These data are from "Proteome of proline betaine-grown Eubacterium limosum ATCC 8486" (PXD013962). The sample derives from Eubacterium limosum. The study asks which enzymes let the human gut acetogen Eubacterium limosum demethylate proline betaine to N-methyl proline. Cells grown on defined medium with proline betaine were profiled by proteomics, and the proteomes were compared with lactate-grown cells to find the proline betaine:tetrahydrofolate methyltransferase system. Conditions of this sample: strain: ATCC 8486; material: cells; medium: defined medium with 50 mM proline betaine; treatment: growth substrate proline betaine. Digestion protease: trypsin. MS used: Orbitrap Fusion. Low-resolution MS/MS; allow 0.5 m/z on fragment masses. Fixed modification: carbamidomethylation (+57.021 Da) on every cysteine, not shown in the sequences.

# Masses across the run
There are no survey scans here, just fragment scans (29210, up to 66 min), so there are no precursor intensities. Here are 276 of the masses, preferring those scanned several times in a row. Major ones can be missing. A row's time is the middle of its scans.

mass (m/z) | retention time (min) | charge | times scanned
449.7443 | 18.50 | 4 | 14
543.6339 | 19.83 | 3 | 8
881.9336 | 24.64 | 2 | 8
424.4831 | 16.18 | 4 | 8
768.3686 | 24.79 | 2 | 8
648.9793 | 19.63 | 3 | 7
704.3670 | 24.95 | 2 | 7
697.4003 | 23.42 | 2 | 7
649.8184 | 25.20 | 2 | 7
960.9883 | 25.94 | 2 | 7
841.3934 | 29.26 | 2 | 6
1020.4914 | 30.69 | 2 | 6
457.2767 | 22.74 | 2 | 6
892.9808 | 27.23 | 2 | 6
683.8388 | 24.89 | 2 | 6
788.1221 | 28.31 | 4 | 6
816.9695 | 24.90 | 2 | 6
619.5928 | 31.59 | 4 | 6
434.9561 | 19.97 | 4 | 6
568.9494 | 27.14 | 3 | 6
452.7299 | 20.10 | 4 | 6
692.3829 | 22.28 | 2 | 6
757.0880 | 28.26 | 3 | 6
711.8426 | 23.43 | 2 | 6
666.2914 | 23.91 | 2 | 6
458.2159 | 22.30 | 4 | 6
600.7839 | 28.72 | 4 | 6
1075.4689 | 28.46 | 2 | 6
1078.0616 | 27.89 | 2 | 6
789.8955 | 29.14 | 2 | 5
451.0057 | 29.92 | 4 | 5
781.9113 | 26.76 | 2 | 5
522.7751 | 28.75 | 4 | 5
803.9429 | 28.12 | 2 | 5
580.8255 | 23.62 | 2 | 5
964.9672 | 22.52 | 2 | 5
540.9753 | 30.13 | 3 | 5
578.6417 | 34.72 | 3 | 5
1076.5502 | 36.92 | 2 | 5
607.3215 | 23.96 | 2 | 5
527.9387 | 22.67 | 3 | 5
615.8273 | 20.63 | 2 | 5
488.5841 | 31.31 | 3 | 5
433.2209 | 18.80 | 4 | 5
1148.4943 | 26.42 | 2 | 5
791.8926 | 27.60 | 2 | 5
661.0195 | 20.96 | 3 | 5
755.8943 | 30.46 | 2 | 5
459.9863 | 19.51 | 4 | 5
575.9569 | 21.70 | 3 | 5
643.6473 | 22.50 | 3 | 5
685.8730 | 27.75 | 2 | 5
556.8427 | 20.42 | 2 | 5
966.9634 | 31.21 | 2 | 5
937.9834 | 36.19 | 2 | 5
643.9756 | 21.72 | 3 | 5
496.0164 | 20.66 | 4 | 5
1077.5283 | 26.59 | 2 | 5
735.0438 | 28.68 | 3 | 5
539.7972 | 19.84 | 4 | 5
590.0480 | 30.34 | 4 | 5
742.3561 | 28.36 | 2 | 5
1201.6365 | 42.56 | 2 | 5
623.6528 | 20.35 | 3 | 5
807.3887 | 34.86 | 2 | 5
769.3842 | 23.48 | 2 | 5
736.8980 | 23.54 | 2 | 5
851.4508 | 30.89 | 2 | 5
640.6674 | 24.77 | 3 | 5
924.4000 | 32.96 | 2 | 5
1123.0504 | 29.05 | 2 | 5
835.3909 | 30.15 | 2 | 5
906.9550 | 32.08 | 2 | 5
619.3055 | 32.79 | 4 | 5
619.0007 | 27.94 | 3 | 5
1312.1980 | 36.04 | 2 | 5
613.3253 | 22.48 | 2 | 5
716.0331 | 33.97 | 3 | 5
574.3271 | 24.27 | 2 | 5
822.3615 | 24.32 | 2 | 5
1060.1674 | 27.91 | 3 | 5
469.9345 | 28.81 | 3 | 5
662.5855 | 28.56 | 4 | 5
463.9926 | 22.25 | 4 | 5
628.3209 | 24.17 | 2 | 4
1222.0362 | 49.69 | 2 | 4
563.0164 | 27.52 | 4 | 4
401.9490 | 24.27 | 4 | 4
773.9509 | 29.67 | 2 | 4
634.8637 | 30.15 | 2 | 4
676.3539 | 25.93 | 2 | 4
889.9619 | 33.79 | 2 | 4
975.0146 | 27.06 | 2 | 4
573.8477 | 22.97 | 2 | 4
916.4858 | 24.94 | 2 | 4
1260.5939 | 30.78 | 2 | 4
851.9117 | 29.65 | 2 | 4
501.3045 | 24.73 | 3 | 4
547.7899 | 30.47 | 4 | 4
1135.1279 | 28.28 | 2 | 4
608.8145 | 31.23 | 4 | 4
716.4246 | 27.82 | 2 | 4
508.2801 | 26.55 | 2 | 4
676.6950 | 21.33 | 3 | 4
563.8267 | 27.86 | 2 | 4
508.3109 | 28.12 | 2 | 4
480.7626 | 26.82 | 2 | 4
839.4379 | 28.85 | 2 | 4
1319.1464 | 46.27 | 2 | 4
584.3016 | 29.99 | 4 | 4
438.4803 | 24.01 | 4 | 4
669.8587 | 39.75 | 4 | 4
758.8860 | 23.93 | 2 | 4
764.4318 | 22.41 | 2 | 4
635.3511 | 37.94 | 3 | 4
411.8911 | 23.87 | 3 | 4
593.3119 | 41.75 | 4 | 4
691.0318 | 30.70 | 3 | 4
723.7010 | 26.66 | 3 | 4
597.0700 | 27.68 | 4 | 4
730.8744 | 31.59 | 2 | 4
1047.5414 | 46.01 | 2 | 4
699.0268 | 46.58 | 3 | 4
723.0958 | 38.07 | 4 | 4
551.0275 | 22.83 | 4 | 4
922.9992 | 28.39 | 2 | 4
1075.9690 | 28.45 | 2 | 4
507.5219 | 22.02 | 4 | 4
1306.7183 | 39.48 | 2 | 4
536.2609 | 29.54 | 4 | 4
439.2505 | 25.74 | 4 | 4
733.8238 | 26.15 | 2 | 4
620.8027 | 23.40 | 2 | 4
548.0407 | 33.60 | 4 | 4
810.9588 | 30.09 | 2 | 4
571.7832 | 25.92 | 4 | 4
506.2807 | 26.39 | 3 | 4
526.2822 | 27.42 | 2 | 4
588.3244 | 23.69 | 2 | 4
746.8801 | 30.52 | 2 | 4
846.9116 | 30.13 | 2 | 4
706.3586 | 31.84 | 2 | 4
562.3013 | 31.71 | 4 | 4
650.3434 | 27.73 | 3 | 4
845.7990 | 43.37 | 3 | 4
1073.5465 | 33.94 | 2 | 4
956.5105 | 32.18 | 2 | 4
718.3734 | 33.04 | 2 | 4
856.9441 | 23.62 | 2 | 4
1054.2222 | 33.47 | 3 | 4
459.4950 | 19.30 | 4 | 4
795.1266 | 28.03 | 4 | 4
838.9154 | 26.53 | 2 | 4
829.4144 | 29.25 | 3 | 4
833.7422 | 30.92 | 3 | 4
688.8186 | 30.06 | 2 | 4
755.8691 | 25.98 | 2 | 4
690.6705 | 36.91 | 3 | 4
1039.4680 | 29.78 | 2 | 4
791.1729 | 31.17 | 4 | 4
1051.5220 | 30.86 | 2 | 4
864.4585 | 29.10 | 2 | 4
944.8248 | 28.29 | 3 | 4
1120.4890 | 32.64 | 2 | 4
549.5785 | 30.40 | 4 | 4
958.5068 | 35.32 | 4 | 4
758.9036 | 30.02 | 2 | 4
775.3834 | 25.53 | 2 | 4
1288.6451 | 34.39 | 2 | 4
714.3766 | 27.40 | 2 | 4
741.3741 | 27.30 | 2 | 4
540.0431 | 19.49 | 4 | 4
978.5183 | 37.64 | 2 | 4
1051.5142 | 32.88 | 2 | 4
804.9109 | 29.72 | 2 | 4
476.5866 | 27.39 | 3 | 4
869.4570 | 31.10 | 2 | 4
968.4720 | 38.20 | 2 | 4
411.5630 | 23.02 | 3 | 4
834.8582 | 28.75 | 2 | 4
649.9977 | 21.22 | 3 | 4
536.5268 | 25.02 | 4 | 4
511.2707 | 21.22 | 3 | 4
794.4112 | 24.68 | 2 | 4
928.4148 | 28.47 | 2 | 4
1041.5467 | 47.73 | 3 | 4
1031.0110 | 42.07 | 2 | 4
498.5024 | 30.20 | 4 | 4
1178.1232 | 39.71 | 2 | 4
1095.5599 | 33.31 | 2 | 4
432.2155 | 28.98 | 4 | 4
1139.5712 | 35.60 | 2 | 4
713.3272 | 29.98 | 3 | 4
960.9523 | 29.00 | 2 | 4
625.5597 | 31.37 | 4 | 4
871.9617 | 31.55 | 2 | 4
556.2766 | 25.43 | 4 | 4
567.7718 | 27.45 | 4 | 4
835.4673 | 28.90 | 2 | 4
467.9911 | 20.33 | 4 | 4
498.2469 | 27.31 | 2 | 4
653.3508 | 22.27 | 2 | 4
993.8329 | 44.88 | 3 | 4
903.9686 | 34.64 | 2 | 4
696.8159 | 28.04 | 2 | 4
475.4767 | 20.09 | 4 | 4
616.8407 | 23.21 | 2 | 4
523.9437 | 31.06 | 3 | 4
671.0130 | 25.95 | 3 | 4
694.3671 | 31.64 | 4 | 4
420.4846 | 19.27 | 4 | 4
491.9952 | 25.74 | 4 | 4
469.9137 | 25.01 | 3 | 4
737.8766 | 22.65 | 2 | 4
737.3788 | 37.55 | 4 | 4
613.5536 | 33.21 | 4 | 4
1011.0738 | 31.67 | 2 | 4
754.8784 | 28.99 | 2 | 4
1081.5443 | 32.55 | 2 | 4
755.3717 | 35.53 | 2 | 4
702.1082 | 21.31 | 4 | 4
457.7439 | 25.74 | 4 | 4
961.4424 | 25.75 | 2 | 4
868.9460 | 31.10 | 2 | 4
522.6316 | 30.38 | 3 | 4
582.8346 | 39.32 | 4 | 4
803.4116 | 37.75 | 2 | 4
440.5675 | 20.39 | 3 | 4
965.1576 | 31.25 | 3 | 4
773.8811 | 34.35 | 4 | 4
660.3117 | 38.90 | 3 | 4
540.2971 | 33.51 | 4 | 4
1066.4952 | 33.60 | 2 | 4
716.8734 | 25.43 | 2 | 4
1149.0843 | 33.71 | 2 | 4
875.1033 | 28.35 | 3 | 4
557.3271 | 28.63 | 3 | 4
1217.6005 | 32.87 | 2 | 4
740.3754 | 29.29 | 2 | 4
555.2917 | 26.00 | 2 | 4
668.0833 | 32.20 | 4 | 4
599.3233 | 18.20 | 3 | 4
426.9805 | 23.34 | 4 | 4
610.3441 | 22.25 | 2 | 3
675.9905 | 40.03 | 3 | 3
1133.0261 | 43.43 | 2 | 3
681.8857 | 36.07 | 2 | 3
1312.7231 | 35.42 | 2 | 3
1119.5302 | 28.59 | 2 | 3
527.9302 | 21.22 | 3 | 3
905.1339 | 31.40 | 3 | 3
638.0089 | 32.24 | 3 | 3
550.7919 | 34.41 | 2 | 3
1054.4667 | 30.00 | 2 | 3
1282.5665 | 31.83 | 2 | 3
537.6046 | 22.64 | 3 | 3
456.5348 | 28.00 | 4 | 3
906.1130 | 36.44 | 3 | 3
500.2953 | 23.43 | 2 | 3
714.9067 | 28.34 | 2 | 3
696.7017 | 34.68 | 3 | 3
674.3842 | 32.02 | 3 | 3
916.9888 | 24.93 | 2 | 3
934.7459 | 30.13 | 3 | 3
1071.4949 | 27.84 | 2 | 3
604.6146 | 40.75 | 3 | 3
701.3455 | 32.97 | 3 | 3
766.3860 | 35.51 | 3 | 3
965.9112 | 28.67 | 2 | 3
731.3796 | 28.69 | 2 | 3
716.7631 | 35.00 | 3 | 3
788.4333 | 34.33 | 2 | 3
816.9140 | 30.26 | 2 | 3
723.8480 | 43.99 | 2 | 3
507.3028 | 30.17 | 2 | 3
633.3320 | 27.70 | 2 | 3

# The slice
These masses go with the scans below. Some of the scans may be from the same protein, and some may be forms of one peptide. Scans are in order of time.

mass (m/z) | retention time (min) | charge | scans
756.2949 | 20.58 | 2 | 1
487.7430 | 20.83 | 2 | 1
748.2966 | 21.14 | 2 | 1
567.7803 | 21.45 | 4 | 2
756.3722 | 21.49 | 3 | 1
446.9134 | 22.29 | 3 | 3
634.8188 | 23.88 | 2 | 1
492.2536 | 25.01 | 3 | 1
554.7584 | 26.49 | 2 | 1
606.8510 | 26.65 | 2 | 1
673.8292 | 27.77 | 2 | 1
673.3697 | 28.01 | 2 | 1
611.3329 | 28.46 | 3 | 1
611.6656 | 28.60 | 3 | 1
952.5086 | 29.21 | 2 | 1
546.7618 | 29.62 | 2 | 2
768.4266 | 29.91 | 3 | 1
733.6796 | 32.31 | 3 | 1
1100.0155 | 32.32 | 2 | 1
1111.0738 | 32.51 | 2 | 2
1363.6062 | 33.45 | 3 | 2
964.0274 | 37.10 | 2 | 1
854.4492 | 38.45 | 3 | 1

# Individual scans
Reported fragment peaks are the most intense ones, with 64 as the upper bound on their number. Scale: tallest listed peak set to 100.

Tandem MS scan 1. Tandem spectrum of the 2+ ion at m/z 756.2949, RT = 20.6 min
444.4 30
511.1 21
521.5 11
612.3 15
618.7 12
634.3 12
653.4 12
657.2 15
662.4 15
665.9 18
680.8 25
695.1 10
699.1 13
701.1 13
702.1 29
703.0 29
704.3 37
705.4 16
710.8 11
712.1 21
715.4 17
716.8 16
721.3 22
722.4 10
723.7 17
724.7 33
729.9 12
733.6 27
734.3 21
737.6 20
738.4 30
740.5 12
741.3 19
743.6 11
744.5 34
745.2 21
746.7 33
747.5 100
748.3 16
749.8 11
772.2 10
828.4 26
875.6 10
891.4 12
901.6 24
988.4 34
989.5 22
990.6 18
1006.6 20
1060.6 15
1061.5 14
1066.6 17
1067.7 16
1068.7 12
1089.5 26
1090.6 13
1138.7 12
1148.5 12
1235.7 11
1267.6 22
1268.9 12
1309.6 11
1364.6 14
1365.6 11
Likeliest peptide: STSFTSECTM[Oxidation]CGK
Reliability: very high
Close rivals: n/a
Fragment assignments:
511.1  y4
612.3  y5
662.4  y11++
740.5  b7
747.5  parent-H2O++
772.2  y6
901.6  y7
988.4  y8
989.5  y8 isotope
1089.5  y9
1090.6  y9 isotope
1148.5  b10

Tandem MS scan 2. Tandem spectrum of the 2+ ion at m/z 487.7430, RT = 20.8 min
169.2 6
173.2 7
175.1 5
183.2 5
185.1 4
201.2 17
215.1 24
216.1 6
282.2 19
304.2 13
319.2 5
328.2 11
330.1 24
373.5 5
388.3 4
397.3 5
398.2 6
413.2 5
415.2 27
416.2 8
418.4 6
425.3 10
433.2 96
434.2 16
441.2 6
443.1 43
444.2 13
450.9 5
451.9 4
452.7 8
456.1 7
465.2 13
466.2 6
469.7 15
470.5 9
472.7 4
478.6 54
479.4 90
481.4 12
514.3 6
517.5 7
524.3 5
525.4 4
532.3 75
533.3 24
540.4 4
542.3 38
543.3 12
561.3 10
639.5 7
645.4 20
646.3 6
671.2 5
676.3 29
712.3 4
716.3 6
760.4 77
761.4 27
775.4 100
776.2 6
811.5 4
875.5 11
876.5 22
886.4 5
Likeliest peptide: VDDLVEER
Reliability: very high
Close rivals: n/a
Fragment assignments:
175.1  y1
215.1  b2
304.2  y2
330.1  b3
415.2  y3-H2O or a4
425.3  b4-H2O
433.2  y3
434.2  y3 isotope
443.1  b4
444.2  b4 isotope
478.6  parent-H2O++
524.3  b5-H2O
532.3  y4
533.3  y4 isotope
542.3  b5
543.3  b5 isotope
645.4  y5
646.3  y5 isotope
671.2  b6
760.4  y6
761.4  y6 isotope
875.5  y7

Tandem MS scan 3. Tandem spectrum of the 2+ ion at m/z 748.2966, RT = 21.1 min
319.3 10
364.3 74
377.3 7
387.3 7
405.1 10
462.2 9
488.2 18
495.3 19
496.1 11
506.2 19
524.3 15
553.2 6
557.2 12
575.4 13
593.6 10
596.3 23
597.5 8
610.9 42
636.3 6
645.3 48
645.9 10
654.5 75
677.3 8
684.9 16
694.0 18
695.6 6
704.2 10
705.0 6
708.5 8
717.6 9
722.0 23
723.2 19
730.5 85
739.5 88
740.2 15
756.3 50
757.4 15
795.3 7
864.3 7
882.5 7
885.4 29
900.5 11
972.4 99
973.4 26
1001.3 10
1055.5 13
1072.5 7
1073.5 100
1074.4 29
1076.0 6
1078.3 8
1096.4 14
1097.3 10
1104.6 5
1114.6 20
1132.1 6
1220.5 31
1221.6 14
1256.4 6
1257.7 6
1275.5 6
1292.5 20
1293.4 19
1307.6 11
Relative to scan 1, the neutral mass is about 16.00 Da lighter. Shifted by that mass: that scan's y4 to 495.3, y5 to 596.3, y6 to 756.3, y7 to 885.4, y8 to 972.4.
Likeliest peptide: STSFTSECTMCGK
Reliability: very high
Close rivals: n/a
Fragment assignments:
364.3  y3
405.1  b4-H2O
495.3  y4
506.2  b5-H2O
524.3  b5
596.3  y5
610.9  y10++
645.3  y11-H2O++
654.5  y11++
739.5  parent-H2O++
756.3  y6
757.4  y6 isotope
882.5  b8-H2O
885.4  y7
900.5  b8
972.4  y8
973.4  y8 isotope
1001.3  b9
1055.5  y9-H2O
1073.5  y9
1074.4  y9 isotope
1104.6  a10
1114.6  b10-H2O
1220.5  y10
1221.6  y10 isotope
1275.5  b11-NH3
1292.5  b11
1293.4  b11 isotope
1307.6  y11

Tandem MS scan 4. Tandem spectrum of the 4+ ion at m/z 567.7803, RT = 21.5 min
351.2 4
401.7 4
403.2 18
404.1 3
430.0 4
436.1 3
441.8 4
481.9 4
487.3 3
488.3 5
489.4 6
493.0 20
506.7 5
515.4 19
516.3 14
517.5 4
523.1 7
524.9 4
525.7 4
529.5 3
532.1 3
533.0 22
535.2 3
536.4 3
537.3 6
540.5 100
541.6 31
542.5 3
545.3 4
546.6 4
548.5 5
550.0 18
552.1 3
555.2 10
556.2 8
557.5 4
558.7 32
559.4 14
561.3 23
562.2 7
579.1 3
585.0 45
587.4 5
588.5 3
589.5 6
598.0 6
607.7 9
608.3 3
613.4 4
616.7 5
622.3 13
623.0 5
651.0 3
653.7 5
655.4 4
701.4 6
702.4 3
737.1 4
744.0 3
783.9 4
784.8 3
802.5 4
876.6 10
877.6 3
Likeliest peptide: TQVHHAMLGTTQCTNAIVER selected as M+1
Reliability: high
Close rivals: n/a
Fragment assignments:
403.2  y3
404.1  y3 isotope
561.3  b15+++
585.0  b16+++
622.3  b17+++
701.4  y6
702.4  y6 isotope
802.5  y7
876.6  b16++

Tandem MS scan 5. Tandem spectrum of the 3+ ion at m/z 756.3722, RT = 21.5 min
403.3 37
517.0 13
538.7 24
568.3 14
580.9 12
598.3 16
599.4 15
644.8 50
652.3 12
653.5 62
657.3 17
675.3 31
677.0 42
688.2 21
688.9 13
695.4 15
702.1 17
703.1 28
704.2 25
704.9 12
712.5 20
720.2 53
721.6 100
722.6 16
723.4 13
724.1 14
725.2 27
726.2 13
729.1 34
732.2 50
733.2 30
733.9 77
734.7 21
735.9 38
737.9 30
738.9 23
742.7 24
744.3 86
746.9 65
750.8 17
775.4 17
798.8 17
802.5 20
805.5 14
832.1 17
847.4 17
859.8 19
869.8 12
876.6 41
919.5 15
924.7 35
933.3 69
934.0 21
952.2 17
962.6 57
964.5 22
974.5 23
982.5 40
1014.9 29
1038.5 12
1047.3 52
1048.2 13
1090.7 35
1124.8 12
Likeliest peptide: TQVHHAMLGTTQCTNAIVER
Reliability: very high
Close rivals: n/a
Fragment assignments:
403.3  y3
538.7  b10++
653.5  b12++
657.3  b6-NH3
675.3  y12++
732.2  y13++
750.8  parent-H2O+++
802.5  y7
805.5  b7
876.6  b16++
933.3  b17++
962.6  y8
982.5  b18++
1047.3  b19++
1090.7  y9

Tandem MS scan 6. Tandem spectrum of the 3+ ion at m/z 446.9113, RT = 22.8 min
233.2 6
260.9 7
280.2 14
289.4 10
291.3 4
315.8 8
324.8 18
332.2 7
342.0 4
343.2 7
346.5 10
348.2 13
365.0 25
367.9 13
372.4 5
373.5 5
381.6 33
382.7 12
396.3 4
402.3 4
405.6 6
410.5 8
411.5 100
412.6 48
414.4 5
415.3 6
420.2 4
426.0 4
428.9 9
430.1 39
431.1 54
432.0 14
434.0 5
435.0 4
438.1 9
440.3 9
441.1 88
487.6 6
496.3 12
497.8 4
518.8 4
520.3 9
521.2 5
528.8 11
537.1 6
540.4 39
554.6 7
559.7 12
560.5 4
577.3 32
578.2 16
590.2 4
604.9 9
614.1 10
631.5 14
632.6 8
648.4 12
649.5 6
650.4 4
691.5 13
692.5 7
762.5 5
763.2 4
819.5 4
Likeliest peptide: MPHVLIAGATGSGK
Reliability: very high
Close rivals: n/a
Fragment assignments:
289.4  y7++
291.3  y3
315.8  y8-H2O++
324.8  y8++
346.5  b6++
348.2  y4
381.6  y9++ or b7++
438.1  y10++
441.1  parent-H2O+++
496.3  b10++
520.3  y6
577.3  y7
648.4  y8
649.5  y8 isotope
691.5  b6
692.5  b6 isotope
762.5  b7
819.5  b8

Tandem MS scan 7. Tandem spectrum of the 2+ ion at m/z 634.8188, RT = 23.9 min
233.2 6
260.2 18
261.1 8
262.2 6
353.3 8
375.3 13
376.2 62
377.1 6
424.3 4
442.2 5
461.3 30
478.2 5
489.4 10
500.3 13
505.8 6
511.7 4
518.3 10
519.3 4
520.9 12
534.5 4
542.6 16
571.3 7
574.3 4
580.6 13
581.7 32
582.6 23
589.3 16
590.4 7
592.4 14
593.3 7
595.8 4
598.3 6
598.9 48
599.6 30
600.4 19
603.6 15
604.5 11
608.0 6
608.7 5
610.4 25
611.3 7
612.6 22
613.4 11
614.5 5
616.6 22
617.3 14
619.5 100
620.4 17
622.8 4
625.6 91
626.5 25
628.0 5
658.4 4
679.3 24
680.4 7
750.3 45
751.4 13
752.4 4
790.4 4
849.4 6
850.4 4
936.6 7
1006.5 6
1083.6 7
Likeliest peptide: IAFSVASNTDSR selected as M+1
Reliability: very high
Close rivals: n/a
Fragment assignments:
461.3  y4-NH3
478.2  y4
500.3  b5-H2O
518.3  b5
519.3  b5 isotope
542.6  y10++
571.3  b6-H2O
574.3  y5-H2O
589.3  b6
590.4  b6 isotope
592.4  y5
593.3  y5 isotope
625.6  parent-H2O++
658.4  b7-H2O
679.3  y6
680.4  y6 isotope
750.3  y7
751.4  y7 isotope
790.4  b8
849.4  y8
850.4  y8 isotope
936.6  y9
1006.5  b10
1083.6  y10

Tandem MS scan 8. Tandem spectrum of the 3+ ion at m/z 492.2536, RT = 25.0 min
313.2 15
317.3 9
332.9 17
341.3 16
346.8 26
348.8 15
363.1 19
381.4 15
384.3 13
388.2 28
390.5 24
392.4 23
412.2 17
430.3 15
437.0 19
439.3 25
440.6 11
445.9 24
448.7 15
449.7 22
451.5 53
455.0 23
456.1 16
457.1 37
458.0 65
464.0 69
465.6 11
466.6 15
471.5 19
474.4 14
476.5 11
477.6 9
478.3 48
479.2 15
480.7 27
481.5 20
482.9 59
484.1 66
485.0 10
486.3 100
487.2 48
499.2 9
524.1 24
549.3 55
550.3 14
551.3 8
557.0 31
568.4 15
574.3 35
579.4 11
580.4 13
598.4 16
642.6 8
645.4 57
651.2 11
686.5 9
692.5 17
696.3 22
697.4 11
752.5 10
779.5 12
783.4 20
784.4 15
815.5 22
Likeliest peptide: KHDVVLSFADGMR
Reliability: very high
Close rivals: n/a
Fragment assignments:
346.8  b6++
348.8  y6++
363.1  y3
381.4  b3 or b7-H2O++
390.5  b7++
392.4  y7++
448.7  y8++
464.0  b8++
478.3  y4
479.2  y4 isotope
486.3  parent-H2O+++
549.3  y5
550.3  y5 isotope
557.0  b10++
579.4  b5
692.5  b6
696.3  y6
697.4  y6 isotope
779.5  b7
783.4  y7

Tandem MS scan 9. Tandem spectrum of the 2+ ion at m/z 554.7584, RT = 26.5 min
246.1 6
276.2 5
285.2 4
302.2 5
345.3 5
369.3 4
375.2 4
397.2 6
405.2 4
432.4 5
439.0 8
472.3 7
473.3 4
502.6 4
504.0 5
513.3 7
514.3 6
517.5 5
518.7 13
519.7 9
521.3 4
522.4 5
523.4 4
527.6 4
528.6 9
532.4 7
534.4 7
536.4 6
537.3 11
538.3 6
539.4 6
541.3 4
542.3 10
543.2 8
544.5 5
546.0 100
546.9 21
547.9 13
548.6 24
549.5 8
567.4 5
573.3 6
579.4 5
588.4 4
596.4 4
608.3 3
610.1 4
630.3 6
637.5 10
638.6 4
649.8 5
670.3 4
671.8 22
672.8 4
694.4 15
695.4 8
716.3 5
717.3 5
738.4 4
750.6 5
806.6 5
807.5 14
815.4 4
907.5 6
Likeliest peptide: WDLDM[Oxidation]SVAR
Reliability: very high
Close rivals: n/a
Fragment assignments:
246.1  y2
302.2  b2
345.3  y3
397.2  b3-H2O
546.0  parent-H2O++
579.4  y5
694.4  y6
695.4  y6 isotope
807.5  y7

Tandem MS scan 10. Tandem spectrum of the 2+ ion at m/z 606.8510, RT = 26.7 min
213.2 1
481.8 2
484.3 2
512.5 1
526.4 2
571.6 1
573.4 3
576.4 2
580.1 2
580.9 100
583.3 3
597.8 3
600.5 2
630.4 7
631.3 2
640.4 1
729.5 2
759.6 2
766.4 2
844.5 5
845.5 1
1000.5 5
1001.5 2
Likeliest peptide: IVGVDVGPSITR
Reliability: high
Close rivals: n/a
Fragment assignments:
213.2  b2
484.3  b5
573.4  y5
583.3  b6
597.8  parent-H2O++
630.4  y6
631.3  y6 isotope
640.4  b7
844.5  y8
845.5  y8 isotope
1000.5  y10
1001.5  y10 isotope

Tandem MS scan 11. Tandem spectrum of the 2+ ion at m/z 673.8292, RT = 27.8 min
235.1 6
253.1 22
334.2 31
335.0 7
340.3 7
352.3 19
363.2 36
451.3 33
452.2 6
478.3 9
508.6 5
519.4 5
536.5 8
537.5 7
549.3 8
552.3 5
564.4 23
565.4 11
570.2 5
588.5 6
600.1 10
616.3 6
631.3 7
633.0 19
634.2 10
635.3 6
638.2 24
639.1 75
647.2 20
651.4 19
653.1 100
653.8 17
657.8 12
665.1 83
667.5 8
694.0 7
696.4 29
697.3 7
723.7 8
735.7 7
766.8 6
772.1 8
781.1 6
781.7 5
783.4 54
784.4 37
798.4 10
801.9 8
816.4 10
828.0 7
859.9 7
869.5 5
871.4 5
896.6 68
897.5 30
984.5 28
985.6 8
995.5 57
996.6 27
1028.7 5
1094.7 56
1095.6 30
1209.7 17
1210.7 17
Relative to scan 8, this peptide measures about 128.10 Da lighter. Shared peaks include scan 8's y3, y4, y5, y6 and y7. Shifted by that mass: scan 8's b5 to 451.3 (b4 here), b6 to 564.4 (b5 here), b7 to 651.4 (b6 here).
Likeliest peptide: HDVVLSFADGMR
Reliability: very high
Close rivals: n/a
Fragment assignments:
235.1  b2-H2O
253.1  b2
334.2  b3-H2O
352.3  b3
363.2  y3
451.3  b4
452.2  b4 isotope
478.3  y4
549.3  y5
564.4  b5
565.4  b5 isotope
651.4  b6
665.1  parent-H2O++
696.4  y6
697.3  y6 isotope
783.4  y7
798.4  b7
869.5  b8
896.6  y8
897.5  y8 isotope
984.5  b9
985.6  b9 isotope
995.5  y9
996.6  y9 isotope
1094.7  y10
1095.6  y10 isotope
1209.7  y11

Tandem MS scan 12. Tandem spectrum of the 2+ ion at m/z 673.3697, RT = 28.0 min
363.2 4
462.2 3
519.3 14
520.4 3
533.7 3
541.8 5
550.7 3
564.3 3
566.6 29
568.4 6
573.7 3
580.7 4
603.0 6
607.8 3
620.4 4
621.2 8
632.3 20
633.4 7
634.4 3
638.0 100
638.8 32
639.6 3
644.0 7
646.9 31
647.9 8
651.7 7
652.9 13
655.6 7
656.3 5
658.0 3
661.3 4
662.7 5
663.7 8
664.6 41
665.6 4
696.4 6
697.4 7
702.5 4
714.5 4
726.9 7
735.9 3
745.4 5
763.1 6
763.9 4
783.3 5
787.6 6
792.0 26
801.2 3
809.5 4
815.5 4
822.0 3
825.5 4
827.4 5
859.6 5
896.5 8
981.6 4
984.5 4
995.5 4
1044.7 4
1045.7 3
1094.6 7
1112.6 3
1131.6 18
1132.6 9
Likeliest peptide: TLSGQNIIGDISK
Reliability: very high
Close rivals: n/a
Fragment assignments:
462.2  y4
519.3  y5
520.4  y5 isotope
566.6  y11++
632.3  y6
633.4  y6 isotope
664.6  parent-H2O++
696.4  b7-H2O
697.4  b7-NH3
745.4  y7
809.5  b8-H2O
827.4  b8
859.6  y8
981.6  b10-H2O
1094.6  b11-H2O
1112.6  b11
1131.6  y11
1132.6  y11 isotope

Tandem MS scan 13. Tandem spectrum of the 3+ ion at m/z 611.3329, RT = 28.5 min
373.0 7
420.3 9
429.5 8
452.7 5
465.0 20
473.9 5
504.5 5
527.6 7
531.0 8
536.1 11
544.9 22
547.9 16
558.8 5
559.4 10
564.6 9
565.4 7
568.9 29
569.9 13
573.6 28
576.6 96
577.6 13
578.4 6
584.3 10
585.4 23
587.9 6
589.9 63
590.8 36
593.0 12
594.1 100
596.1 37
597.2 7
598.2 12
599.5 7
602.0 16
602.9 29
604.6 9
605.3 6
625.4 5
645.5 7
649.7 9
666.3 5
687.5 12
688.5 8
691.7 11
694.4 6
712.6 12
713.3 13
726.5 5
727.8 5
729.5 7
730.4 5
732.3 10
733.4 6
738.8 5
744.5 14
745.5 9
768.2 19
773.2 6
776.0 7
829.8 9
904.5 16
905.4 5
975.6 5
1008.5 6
Likeliest peptide: RYPILTIACGPTNSIR
Reliability: very high
Close rivals: n/a
Fragment assignments:
429.5  b7++
452.7  y8++
465.0  b8++
544.9  y10++ or b9++
573.6  b10++
687.5  y6
729.5  b13++
744.5  b6 or y7
773.2  b14++
829.8  b15++ or y15-H2O++
904.5  y8
905.4  y8 isotope
975.6  y9

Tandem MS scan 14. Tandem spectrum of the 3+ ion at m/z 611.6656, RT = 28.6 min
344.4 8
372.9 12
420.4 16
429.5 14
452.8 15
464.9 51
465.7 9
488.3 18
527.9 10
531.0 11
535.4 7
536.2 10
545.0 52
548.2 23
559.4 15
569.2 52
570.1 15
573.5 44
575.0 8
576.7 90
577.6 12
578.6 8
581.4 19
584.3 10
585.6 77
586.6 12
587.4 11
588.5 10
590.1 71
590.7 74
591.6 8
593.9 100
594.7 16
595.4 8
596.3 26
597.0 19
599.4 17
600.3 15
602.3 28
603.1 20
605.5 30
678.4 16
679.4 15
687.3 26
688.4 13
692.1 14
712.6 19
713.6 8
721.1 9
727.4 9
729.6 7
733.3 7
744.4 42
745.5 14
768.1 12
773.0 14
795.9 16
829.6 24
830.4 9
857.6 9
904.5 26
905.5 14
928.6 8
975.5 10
Likeliest peptide: RYPILTIACGPTNSIR selected as M+1
Reliability: very high
Close rivals: n/a
Fragment assignments:
344.4  y6++
372.9  b6++ or y7++
429.5  b7++
452.8  y8++
464.9  b8++
488.3  y9++
545.0  y10++ or b9++
573.5  b10++
590.1  y5
605.5  parent-H2O+++
687.3  y6
688.4  y6 isotope
727.4  b6-NH3 or y7-NH3
729.6  b13++
744.4  y7 or b6
773.0  b14++
857.6  b7
904.5  y8
905.5  y8 isotope
928.6  b8
975.5  y9

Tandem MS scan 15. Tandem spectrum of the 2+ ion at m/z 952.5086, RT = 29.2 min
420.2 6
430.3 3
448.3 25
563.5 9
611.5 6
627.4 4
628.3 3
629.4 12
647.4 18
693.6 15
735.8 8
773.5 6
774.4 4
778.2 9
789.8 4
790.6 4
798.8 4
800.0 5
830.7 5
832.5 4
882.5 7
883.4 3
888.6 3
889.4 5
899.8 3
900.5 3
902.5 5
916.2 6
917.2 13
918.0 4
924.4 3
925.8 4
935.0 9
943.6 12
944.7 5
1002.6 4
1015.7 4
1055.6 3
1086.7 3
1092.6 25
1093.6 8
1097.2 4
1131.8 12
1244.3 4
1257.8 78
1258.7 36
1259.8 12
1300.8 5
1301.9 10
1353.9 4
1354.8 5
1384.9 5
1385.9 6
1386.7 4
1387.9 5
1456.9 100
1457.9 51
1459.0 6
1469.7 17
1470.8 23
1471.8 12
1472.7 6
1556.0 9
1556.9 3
Likeliest peptide: GPGHVPLDEIATTVQLEK
Reliability: high
Close rivals: n/a
Fragment assignments:
420.2  a5
430.3  b5-H2O
448.3  b5
773.5  b8
774.4  b8 isotope
889.4  y8
902.5  b9
943.6  parent-H2O++
1002.6  y9
1015.7  b10
1086.7  b11
1131.8  y10
1387.9  b14
1456.9  y13
1457.9  y13 isotope
1556.0  y14
1556.9  y14 isotope

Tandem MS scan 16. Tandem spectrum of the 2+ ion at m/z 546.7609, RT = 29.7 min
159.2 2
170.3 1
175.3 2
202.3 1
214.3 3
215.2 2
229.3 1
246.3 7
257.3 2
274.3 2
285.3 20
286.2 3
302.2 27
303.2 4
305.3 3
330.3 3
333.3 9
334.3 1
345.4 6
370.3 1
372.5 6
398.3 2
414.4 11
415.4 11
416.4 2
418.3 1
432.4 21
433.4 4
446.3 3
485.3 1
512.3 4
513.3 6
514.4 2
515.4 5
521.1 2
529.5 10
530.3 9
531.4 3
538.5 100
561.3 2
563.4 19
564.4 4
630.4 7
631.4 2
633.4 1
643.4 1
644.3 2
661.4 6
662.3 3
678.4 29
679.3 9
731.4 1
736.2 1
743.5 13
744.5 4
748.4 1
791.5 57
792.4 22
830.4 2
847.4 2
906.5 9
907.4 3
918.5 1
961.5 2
Relative to scan 9, the neutral mass is about 16.00 Da lighter. The peaks in common include that scan's b2, y2 and y3. Shifted by that mass: scan 9's y5 to 563.4, y6 to 678.4, y7 to 791.5.
Likeliest peptide: WDLDMSVAR
Reliability: very high
Close rivals: n/a
Fragment assignments:
175.3  y1
246.3  y2
302.2  b2
345.4  y3
398.3  b3-NH3
414.4  y4-H2O
432.4  y4
433.4  y4 isotope
512.3  b4-H2O
513.3  b4-NH3
514.4  b4-NH3 isotope
530.3  b4
531.4  b4 isotope
563.4  y5
564.4  y5 isotope
678.4  y6
679.3  y6 isotope
748.4  b6
791.5  y7
792.4  y7 isotope
847.4  b7
906.5  y8
907.4  y8 isotope
918.5  b8

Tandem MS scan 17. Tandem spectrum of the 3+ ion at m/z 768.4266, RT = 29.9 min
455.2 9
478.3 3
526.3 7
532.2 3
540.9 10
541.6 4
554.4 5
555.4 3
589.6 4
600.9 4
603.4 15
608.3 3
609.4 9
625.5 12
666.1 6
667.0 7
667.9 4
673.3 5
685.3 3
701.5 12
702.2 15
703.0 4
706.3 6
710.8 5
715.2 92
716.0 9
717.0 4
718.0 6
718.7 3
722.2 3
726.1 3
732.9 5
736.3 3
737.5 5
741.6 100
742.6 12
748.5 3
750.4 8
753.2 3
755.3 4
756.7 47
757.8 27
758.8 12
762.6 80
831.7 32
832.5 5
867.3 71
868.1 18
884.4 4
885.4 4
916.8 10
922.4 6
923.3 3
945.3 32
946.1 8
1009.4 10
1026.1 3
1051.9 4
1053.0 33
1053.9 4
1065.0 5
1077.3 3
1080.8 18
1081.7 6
Likeliest peptide: QASQGVAFIALHPGTTLSVIHR
Reliability: very high
Close rivals: n/a
Fragment assignments:
455.2  b5-NH3
540.9  y10++
603.4  b12-H2O++
609.4  y11++
701.5  y13++
702.2  y20+++
762.6  parent-H2O+++
831.7  y15++
867.3  y16++
884.4  b9-H2O
916.8  y17++
945.3  y18++
1009.4  y19++
1053.0  y20++
1080.8  y10
1081.7  y10 isotope

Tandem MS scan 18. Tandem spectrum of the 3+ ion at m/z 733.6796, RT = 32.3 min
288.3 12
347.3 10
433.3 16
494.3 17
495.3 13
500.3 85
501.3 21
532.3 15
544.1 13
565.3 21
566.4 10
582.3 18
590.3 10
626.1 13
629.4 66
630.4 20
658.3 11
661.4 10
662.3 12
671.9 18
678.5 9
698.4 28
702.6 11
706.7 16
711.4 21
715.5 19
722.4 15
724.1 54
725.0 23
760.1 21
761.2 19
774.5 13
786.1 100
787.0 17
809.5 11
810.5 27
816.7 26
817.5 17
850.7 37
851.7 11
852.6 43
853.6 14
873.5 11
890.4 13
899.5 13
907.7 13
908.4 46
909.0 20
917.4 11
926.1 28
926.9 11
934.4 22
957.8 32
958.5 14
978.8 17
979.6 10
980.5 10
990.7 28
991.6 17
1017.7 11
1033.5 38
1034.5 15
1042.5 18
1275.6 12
Likeliest peptide: N[Deamidated]GAPVAAEVTMADDQVEPDLR
Reliability: moderate
Close rivals: n/a
Fragment assignments:
288.3  y2
494.3  b6-NH3
500.3  y4
501.3  y4 isotope
565.3  b7-NH3
566.4  b7-NH3 isotope
582.3  b7
629.4  y5
630.4  y5 isotope
711.4  b8
786.1  b16++
809.5  y14++
810.5  b9
850.7  b17++
978.8  y18++
1033.5  y20-H2O++
1042.5  b11 or y20++

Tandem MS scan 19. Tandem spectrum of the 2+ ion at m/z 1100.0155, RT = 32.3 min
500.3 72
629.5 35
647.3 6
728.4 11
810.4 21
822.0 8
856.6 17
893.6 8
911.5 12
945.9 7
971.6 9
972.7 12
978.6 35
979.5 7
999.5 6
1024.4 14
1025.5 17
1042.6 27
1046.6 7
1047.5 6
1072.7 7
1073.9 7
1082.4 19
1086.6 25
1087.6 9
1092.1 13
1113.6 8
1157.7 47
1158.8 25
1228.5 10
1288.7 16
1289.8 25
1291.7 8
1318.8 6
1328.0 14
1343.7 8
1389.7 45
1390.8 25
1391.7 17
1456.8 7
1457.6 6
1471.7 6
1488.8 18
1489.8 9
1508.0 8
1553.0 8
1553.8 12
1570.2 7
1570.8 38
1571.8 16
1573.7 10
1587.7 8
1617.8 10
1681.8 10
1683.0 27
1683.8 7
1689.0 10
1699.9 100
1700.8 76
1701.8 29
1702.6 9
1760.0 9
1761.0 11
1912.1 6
Likeliest peptide: N[Deamidated]GAPVAAEVTMADDQVEPDLR
Reliability: high
Close rivals: n/a
Fragment assignments:
500.3  y4
629.5  y5
728.4  y6
810.4  b9
856.6  y7
893.6  b10-H2O
911.5  b10
971.6  y8
978.6  y18++
1025.5  b11-NH3
1042.6  b11
1086.6  y9
1087.6  y9 isotope
1113.6  b12
1157.7  y10
1158.8  y10 isotope
1228.5  b13
1288.7  y11
1343.7  b14
1389.7  y12
1390.8  y12 isotope
1488.8  y13
1489.8  y13 isotope
1553.8  b16-NH3
1570.8  b16
1571.8  b16 isotope
1617.8  y14
1681.8  b17-H2O
1689.0  y15
1699.9  b17
1700.8  b17 isotope
1760.0  y16
1761.0  y16 isotope
1912.1  b19

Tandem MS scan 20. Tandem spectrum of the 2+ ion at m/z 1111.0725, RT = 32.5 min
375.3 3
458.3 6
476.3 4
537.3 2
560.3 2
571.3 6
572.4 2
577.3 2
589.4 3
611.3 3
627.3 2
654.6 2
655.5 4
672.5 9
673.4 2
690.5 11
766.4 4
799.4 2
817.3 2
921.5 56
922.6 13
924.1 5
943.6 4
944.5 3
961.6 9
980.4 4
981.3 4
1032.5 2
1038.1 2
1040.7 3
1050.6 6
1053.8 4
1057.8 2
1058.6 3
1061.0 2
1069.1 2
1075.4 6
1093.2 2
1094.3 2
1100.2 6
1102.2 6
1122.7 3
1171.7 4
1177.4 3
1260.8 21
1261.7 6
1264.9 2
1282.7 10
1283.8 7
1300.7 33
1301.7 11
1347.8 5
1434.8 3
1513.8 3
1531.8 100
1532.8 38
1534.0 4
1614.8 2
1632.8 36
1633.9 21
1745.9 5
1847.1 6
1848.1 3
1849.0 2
Likeliest peptide: NFITITPSSPLEPGTEYQVK
Reliability: very high
Close rivals: n/a
Fragment assignments:
375.3  b3
458.3  b4-H2O
476.3  b4
537.3  y4
571.3  b5-H2O
589.4  b5
672.5  b6-H2O
690.5  b6
766.4  y14++
921.5  y8
922.6  y8 isotope
924.1  y17++
943.6  b9-H2O
961.6  b9
1032.5  y9-H2O
1040.7  b10-H2O
1050.6  y9
1058.6  b10
1102.2  parent-H2O++
1171.7  b11
1260.8  y11
1261.7  y11 isotope
1282.7  b12-H2O
1300.7  b12
1301.7  b12 isotope
1347.8  y12
1434.8  y13
1513.8  y14-H2O
1531.8  y14
1532.8  y14 isotope
1614.8  y15-H2O
1632.8  y15
1633.9  y15 isotope
1745.9  y16
1847.1  y17

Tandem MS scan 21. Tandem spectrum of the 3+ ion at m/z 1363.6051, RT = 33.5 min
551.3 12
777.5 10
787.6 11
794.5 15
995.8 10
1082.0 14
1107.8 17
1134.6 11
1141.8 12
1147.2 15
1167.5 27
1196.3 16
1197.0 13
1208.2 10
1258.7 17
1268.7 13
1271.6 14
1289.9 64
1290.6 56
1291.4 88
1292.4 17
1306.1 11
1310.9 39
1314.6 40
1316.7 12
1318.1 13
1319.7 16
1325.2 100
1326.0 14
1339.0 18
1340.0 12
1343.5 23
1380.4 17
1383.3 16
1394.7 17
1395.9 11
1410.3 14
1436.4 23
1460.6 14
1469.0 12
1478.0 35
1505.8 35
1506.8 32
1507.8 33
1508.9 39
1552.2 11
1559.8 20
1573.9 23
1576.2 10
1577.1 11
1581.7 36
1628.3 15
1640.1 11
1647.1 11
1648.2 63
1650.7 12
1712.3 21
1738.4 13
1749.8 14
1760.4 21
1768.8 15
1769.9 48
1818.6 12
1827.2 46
Likeliest peptide: no reliable match

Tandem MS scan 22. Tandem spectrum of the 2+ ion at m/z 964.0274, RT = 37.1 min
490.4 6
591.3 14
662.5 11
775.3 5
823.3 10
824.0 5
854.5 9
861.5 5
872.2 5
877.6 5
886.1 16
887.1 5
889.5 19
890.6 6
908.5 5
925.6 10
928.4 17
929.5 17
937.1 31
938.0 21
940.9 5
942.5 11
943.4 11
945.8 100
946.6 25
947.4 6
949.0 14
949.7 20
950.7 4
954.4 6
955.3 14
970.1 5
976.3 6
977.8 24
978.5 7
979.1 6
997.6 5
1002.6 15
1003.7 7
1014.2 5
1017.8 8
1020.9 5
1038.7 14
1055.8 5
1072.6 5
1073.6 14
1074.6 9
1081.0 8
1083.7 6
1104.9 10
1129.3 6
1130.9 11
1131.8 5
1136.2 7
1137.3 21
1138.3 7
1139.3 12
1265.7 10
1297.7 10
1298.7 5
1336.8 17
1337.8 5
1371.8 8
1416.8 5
Likeliest peptide: IVNLADDLALNLATSDIR
Reliability: high
Close rivals: n/a
Fragment assignments:
490.4  y4
591.3  y5
662.5  y6
854.5  b8
889.5  y8
890.6  y8 isotope
908.5  b9-NH3
925.6  b9
955.3  parent-H2O++
1002.6  y9
1003.7  y9 isotope
1038.7  b10
1073.6  y10
1074.6  y10 isotope
1265.7  b12
1336.8  b13
1337.8  b13 isotope
1416.8  y13

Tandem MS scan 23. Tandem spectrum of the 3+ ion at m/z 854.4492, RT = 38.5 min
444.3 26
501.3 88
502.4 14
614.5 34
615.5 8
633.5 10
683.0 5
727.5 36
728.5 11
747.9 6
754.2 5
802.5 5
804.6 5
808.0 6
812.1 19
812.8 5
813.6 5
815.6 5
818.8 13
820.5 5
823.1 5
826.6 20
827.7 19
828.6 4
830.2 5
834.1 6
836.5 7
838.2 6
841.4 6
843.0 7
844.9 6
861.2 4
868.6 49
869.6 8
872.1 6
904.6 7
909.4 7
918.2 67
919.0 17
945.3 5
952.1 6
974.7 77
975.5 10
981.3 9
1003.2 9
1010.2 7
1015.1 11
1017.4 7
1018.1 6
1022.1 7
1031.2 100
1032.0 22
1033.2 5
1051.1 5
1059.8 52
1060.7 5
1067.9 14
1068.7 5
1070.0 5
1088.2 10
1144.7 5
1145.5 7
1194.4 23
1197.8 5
Likeliest peptide: PGCIADSLDHAQVEELVILGGLVR
Reliability: very high
Close rivals: n/a
Fragment assignments:
444.3  y4
501.3  y5
502.4  y5 isotope
614.5  y6
615.5  y6 isotope
633.5  b12++
727.5  y7
728.5  y7 isotope
812.1  b15++
826.6  y8
868.6  b16++
918.2  b17++
974.7  y18++ or b18++
1031.2  b19++
1059.8  b20++
1067.9  y20++
1088.2  b21++
1144.7  b22++
1194.4  b23++
1197.8  y11

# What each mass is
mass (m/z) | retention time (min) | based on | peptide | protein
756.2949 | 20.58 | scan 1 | STSFTSECTM[Oxidation]CGK | Phosphomethylpyrimidine synthase (A0AAC9QT29)
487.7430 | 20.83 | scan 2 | VDDLVEER | DNA translocase FtsK (A0AAC9QYH4)
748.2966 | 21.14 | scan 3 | STSFTSECTMCGK | Phosphomethylpyrimidine synthase (A0AAC9QT29)
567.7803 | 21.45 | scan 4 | TQVHHAMLGTTQCTNAIVER selected as M+1 | Hydantoinase subunit beta (A0AAC9QX48)
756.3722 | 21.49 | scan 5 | TQVHHAMLGTTQCTNAIVER | Hydantoinase subunit beta (A0AAC9QX48)
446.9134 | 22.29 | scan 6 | MPHVLIAGATGSGK | DNA translocase FtsK (A0AAC9QYH4)
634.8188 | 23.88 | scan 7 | IAFSVASNTDSR selected as M+1 | DNA translocase FtsK (A0AAC9QYH4)
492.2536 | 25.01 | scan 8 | KHDVVLSFADGMR | Phosphomethylpyrimidine synthase (A0AAC9QT29)
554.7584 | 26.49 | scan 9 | WDLDM[Oxidation]SVAR | Phosphomethylpyrimidine synthase (A0AAC9QT29)
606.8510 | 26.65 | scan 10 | IVGVDVGPSITR | DNA translocase FtsK (A0AAC9QYH4)
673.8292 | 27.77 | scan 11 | HDVVLSFADGMR | Phosphomethylpyrimidine synthase (A0AAC9QT29)
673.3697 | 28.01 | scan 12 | TLSGQNIIGDISK | DNA translocase FtsK (A0AAC9QYH4)
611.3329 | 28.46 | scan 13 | RYPILTIACGPTNSIR | Hydantoinase subunit beta (A0AAC9QX48)
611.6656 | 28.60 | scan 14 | RYPILTIACGPTNSIR selected as M+1 | Hydantoinase subunit beta (A0AAC9QX48)
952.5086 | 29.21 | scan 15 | GPGHVPLDEIATTVQLEK | Phosphomethylpyrimidine synthase (A0AAC9QT29)
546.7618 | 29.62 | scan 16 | WDLDMSVAR | Phosphomethylpyrimidine synthase (A0AAC9QT29)
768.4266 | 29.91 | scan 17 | QASQGVAFIALHPGTTLSVIHR | Phosphomethylpyrimidine synthase (A0AAC9QT29)
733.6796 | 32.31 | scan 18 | N[Deamidated]GAPVAAEVTMADDQVEPDLR (uncertain) | Ig-like domain-containing protein (A0ABT5UTT5), if the peptide is right
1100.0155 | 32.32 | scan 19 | N[Deamidated]GAPVAAEVTMADDQVEPDLR | Ig-like domain-containing protein (A0ABT5UTT5)
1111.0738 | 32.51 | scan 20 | NFITITPSSPLEPGTEYQVK | Ig-like domain-containing protein (A0ABT5UTT5)
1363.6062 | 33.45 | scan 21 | no label | -
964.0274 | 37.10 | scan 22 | IVNLADDLALNLATSDIR | DNA translocase FtsK (A0AAC9QYH4)
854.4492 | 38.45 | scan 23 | PGCIADSLDHAQVEELVILGGLVR | Phosphomethylpyrimidine synthase (A0AAC9QT29)

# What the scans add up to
- Scans 1, 3, 8, 9, 11, 15, 16, 17 and 23: 7 peptides of Phosphomethylpyrimidine synthase (B2M23_05590, A0AAC9QT29). These scans cover residues 151-172, 216-252, 265-282, 367-375 and 401-413 of its 427 residues.
- Scans 2, 6, 7, 10, 12 and 22: 6 peptides of DNA translocase FtsK (B2M23_17110, A0AAC9QYH4). These scans cover residues 176-183, 341-352, 366-383, 431-457 and 613-624 of its 768 residues.
- Scans 4, 5, 13 and 14: 2 peptides of Hydantoinase subunit beta (B2M23_18495, A0AAC9QX48). These scans cover residues 56-75 and 244-259 of its 515 residues.
- Scans 19 and 20: 2 peptides of Ig-like domain-containing protein (PTZ04_19155, A0ABT5UTT5). These scans cover residues 98-138 of its 215 residues. Scan 18 may belong here too.